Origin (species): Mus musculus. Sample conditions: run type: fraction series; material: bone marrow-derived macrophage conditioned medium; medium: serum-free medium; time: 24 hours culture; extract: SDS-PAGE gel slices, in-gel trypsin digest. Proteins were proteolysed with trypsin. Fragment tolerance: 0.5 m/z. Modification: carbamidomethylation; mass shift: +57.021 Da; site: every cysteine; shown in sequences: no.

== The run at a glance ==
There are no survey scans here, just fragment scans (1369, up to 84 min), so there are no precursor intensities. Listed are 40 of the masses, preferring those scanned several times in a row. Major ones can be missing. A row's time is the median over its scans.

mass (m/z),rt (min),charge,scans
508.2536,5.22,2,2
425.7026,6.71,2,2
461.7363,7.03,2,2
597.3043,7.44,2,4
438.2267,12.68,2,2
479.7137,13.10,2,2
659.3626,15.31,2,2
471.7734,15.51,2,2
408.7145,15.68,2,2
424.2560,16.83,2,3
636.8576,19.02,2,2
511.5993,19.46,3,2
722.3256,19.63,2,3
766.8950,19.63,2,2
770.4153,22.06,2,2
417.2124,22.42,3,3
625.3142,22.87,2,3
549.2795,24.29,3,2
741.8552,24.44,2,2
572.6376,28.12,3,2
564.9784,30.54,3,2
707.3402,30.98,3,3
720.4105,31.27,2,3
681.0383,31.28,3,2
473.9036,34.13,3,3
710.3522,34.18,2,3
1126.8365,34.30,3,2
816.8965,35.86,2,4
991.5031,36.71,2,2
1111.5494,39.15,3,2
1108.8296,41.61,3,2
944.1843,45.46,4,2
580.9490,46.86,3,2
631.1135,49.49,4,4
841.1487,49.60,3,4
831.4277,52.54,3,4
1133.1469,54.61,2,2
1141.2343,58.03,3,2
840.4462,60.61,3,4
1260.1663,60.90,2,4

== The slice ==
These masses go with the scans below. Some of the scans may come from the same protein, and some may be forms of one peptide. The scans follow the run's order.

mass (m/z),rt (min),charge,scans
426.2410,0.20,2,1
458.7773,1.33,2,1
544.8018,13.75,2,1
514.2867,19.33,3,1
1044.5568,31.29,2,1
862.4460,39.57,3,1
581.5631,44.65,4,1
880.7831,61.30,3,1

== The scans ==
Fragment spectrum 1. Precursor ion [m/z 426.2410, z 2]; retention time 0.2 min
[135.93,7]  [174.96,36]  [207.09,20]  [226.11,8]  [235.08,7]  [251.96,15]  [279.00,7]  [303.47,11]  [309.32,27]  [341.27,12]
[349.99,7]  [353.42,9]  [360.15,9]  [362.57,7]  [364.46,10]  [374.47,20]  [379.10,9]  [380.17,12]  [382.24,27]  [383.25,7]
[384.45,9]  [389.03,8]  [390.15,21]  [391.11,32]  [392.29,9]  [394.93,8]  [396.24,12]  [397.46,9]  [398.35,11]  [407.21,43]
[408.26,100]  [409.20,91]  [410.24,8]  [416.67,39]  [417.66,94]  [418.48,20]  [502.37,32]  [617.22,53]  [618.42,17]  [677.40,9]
Sequence: AYDKAKR, very high
Protein: Eukaryotic translation initiation factor 5B (Eif5b, Q05D44)
Ions assigned: 174.96 (y(1) +R), 303.47 (y(2) +K), 374.47 (y(3) +A), 502.37 (y(4) +K), 251.96 (y(4)++), 617.22 (y(5) +D), 309.32 (y(5)++), 391.11 (y(6)++ +Y), 235.08 (b(2) +AY), 349.99 (b(3) +D), 677.40 (b(6) +KAK), 207.09 (a(2)), 417.66 (precursor-H2O++), 135.93 (Y immonium)

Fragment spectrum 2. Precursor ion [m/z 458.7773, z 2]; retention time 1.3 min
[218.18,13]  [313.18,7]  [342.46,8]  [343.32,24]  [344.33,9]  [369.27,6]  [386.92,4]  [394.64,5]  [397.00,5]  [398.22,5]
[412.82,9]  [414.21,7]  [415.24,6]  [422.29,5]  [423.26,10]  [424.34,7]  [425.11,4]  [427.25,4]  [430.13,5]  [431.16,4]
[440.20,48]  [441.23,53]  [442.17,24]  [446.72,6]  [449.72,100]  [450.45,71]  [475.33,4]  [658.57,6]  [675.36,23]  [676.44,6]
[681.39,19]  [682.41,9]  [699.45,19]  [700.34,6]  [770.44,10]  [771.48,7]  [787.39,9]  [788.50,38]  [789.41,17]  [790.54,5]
Sequence: KLAEKEAK, very high
Protein: Lysine--tRNA ligase (Kars1, Q99MN1)
Ions assigned: 218.18 (y(2) +AK), 475.33 (y(4) +KE), 675.36 (y(6) +AE), 788.50 (y(7) +L), 313.18 (b(3) +KLA), 699.45 (b(6) +EKE), 770.44 (b(7) +A), 681.39 (b(6)-H2O), 449.72 (precursor-H2O++), 676.44 (y(6) isotope), 700.34 (b(6) isotope), 789.41 (y(7) isotope)

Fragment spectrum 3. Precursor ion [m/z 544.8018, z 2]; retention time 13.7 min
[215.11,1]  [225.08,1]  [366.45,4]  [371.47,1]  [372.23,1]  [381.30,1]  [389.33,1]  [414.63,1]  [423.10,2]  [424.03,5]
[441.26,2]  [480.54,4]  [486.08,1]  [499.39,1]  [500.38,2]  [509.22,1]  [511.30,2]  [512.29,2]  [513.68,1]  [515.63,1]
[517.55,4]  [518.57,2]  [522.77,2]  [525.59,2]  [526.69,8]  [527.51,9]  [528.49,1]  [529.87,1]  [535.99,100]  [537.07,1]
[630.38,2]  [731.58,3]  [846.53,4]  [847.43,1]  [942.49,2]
Sequence: EIDTLKQNK, very high
Protein: Guanylate-binding protein 2 (Gbp2, Q9Z0E6)
Ions assigned: 517.55 (y(4)), 731.58 (y(6) +TL), 366.45 (y(6)++), 846.53 (y(7) +D), 424.03 (y(7)++), 480.54 (y(8)++ +I), 441.26 (b(4)-H2O), 535.99 (precursor-H2O++), 847.43 (y(7) isotope)

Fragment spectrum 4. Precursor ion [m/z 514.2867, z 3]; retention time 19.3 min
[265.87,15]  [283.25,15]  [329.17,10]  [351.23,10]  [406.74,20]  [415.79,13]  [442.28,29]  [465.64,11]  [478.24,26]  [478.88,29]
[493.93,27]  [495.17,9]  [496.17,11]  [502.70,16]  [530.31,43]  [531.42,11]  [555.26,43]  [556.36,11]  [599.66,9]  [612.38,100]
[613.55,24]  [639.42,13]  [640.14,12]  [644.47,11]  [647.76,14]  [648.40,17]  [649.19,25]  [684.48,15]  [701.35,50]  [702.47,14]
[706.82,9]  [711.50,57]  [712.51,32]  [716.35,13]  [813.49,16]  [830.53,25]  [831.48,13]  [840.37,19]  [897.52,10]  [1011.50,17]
Sequence: RGDIIGVEGNPGKTK, very high
Protein: Lysine--tRNA ligase (Kars1, Q99MN1)
Ions assigned: 530.31 (y(5)), 265.87 (y(5)++), 644.47 (y(6) +N), 701.35 (y(7) +G), 351.23 (y(7)++), 830.53 (y(8) +E), 415.79 (y(8)++), 493.93 (y(10)++ +GV), 329.17 (b(3) +RGD), 442.28 (b(4) +I), 555.26 (b(5) +I), 612.38 (b(6) +G), 711.50 (b(7) +V), 840.37 (b(8) +E), 897.52 (b(9) +G), 1011.50 (b(10) +N), 647.76 (b(13)++ +PGK), 465.64 (y(9)++ or b(14)+++), 531.42 (y(5) isotope), 556.36 (b(5) isotope), 613.55 (b(6) isotope), 702.47 (y(7) isotope), 712.51 (b(7) isotope), 831.48 (y(8) isotope)

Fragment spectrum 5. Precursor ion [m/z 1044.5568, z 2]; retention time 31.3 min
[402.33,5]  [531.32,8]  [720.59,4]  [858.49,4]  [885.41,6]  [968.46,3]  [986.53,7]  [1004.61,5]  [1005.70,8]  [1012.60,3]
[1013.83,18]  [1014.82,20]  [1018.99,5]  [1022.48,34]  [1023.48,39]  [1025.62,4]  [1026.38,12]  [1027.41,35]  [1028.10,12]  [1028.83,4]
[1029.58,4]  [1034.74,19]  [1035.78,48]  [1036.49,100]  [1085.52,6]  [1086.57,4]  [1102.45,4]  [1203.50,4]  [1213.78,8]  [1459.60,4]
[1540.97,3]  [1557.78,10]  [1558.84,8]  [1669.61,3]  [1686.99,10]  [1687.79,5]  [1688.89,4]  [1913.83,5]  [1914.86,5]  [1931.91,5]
Sequence: RTLTGTAALTVQSQEENLR, high
Protein: Leukotriene A-4 hydrolase (Lta4h, P24527)
Ions assigned: 402.33 (y(3) +NLR), 531.32 (y(4) +E), 1102.45 (y(9)), 1203.50 (y(10) +T), 1931.91 (y(18)), 885.41 (b(9)), 986.53 (b(10) +T), 1213.78 (b(12) +VQ), 1557.78 (b(15) +SQE), 1686.99 (b(16) +E), 858.49 (y(7)-NH3), 968.46 (b(10)-H2O), 1669.61 (b(16)-NH3), 1035.78 (precursor-H2O++), 1036.49 (precursor-NH3++), 1558.84 (b(15) isotope), 1687.79 (b(16) isotope)

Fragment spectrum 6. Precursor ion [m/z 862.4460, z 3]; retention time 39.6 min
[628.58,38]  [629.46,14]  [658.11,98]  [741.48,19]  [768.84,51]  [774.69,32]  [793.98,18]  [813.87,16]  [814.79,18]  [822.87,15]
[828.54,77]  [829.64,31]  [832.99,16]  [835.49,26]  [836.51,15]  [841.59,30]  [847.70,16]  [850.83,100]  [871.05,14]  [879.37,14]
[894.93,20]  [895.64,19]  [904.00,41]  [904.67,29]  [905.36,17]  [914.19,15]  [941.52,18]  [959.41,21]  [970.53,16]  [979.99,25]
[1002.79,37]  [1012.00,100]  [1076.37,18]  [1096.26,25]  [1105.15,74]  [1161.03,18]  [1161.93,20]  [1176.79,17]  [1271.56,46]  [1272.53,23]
Sequence: YTLGESQGYKGSPM(ox)EISLPIALSK, very high
Protein: Leukotriene A-4 hydrolase (Lta4h, P24527)
Ions assigned: 628.58 (y(6)), 741.48 (y(7) +L), 828.54 (y(8) +S), 941.52 (y(9) +I), 658.11 (y(12)++ +PM(ox)E), 793.98 (y(15)++ +KGS), 904.00 (y(17)++ +GY), 1012.00 (y(19)++ +SQ), 1161.03 (y(22)++ +LGE), 774.69 (y(22)+++), 1271.56 (b(12)), 822.87 (b(15)++ +PM(ox)E), 879.37 (b(16)++ +I), 1176.79 (b(22)++), 813.87 (b(15)-H2O++), 970.53 (b(18)-H2O++), 629.46 (y(6) isotope), 829.64 (y(8) isotope), 1272.53 (b(12) isotope)

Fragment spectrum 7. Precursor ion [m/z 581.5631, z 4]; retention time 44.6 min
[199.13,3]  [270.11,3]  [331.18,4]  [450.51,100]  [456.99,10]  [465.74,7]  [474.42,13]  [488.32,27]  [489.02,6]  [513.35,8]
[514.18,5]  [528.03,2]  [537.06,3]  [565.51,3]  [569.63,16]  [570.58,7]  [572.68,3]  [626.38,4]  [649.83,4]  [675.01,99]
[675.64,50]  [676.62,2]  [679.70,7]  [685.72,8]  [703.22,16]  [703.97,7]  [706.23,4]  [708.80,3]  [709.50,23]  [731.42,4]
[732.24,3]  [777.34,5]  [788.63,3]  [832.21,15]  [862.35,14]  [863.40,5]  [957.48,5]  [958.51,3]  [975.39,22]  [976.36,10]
Sequence: VVAPFM(ox)SNIPLLLYPQDHPR, very high
Protein: Prosaposin (Psap, Q61207)
Ions assigned: 456.99 (y(7)++), 513.35 (y(8)++ +L), 569.63 (y(9)++ +L), 626.38 (y(10)++ +L), 675.01 (y(11)++ +P), 450.51 (y(11)+++), 788.63 (y(13)++ +NI), 832.21 (y(14)++ +S), 199.13 (b(2) +VV), 270.11 (b(3) +A), 862.35 (b(8)), 975.39 (b(9) +I), 649.83 (b(12)++ +PLL), 706.23 (b(13)++ +L), 703.22 (y(18)-H2O+++), 957.48 (b(9)-H2O), 488.32 (b(9)++ or y(12)+++), 863.40 (b(8) isotope), 958.51 (b(9)-H2O isotope), 976.36 (b(9) isotope)

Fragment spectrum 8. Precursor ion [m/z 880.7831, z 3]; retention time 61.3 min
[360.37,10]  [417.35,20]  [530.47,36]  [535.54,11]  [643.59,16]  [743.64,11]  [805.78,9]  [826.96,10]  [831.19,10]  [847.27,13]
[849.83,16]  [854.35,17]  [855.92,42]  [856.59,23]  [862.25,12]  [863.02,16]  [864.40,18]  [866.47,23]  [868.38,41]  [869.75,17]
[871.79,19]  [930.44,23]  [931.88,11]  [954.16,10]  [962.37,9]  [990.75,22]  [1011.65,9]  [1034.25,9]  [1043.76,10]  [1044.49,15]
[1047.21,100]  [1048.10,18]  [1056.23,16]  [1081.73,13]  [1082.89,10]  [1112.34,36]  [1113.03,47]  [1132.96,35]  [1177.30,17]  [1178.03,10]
Sequence: SSGQPVTFTDIFGM(ox)LIGETLIQNR, high
Protein: Cytosolic phospholipase A2 (Pla2g4a, P47713)
Ions assigned: 417.35 (y(3) +QNR), 530.47 (y(4) +I), 643.59 (y(5) +L), 930.44 (y(8) +GET), 1043.76 (y(9) +I), 868.38 (y(15)++), 360.37 (b(4)), 855.92 (b(16)++), 1056.23 (b(20)++), 1113.03 (b(21)++ +I), 847.27 (b(16)-H2O++), 990.75 (b(19)-H2O++), 1047.21 (b(20)-H2O++)

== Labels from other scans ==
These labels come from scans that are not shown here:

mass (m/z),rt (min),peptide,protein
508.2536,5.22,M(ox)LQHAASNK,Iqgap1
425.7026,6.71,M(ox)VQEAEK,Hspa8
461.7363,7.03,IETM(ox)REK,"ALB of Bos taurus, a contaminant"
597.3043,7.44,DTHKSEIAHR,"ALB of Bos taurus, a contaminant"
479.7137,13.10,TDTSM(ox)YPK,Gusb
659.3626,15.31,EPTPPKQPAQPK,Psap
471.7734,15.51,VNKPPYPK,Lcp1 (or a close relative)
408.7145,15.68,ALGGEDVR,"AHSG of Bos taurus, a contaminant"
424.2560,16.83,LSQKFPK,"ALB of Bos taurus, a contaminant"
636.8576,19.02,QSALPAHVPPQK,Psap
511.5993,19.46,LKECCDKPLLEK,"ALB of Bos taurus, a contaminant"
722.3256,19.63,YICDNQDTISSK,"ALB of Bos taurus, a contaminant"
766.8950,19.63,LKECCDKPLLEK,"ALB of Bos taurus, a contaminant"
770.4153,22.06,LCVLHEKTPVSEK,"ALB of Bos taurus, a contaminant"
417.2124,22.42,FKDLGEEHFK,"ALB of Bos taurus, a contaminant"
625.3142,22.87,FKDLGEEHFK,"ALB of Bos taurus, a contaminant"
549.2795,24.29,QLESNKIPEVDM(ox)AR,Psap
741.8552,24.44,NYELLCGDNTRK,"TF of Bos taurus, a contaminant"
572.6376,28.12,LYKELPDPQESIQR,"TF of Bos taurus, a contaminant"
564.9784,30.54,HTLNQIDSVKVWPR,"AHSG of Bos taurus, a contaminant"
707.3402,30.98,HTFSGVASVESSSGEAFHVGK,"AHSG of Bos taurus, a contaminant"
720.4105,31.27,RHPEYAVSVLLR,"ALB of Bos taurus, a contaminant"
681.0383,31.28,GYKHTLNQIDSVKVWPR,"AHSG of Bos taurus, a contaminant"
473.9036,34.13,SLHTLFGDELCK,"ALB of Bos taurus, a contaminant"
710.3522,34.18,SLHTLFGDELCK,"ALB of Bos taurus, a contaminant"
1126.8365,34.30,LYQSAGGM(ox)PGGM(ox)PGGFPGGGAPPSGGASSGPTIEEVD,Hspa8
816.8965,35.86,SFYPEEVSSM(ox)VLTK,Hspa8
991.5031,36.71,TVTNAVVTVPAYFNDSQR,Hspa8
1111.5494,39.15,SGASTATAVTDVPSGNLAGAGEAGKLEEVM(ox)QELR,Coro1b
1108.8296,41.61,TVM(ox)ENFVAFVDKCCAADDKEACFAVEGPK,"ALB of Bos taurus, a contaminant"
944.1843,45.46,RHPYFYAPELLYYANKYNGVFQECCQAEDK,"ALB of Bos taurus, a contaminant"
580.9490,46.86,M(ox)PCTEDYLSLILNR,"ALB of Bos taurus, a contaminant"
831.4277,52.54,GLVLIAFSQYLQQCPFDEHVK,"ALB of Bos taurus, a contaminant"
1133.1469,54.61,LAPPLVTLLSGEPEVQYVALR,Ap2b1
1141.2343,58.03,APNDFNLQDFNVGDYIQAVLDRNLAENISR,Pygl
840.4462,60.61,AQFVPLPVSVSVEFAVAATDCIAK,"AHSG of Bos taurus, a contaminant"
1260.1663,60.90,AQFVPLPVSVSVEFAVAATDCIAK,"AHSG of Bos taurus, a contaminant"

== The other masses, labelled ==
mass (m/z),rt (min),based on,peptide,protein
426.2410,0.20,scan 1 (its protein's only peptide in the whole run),AYDKAKR,Eif5b (rests on one peptide)
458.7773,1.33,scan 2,KLAEKEAK,Kars1
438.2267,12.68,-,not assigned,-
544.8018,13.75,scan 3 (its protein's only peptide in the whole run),EIDTLKQNK,Gbp2 (rests on one peptide)
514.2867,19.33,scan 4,RGDIIGVEGNPGKTK,Kars1
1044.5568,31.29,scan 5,RTLTGTAALTVQSQEENLR,Lta4h
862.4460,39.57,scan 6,YTLGESQGYKGSPM(ox)EISLPIALSK,Lta4h
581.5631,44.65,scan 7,VVAPFM(ox)SNIPLLLYPQDHPR,Psap
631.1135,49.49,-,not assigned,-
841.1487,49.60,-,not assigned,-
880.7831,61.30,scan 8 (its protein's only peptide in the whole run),SSGQPVTFTDIFGM(ox)LIGETLIQNR,Pla2g4a (rests on one peptide)

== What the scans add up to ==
- Scans 2 and 4: 2 peptides of Lysine--tRNA ligase (Kars1, Q99MN1). These scans cover residues 31-38 and 176-190 of its 595 residues.
- Scans 5 and 6: 2 peptides of Leukotriene A-4 hydrolase (Lta4h, P24527). These scans cover residues 33-51 and 74-97 of its 611 residues.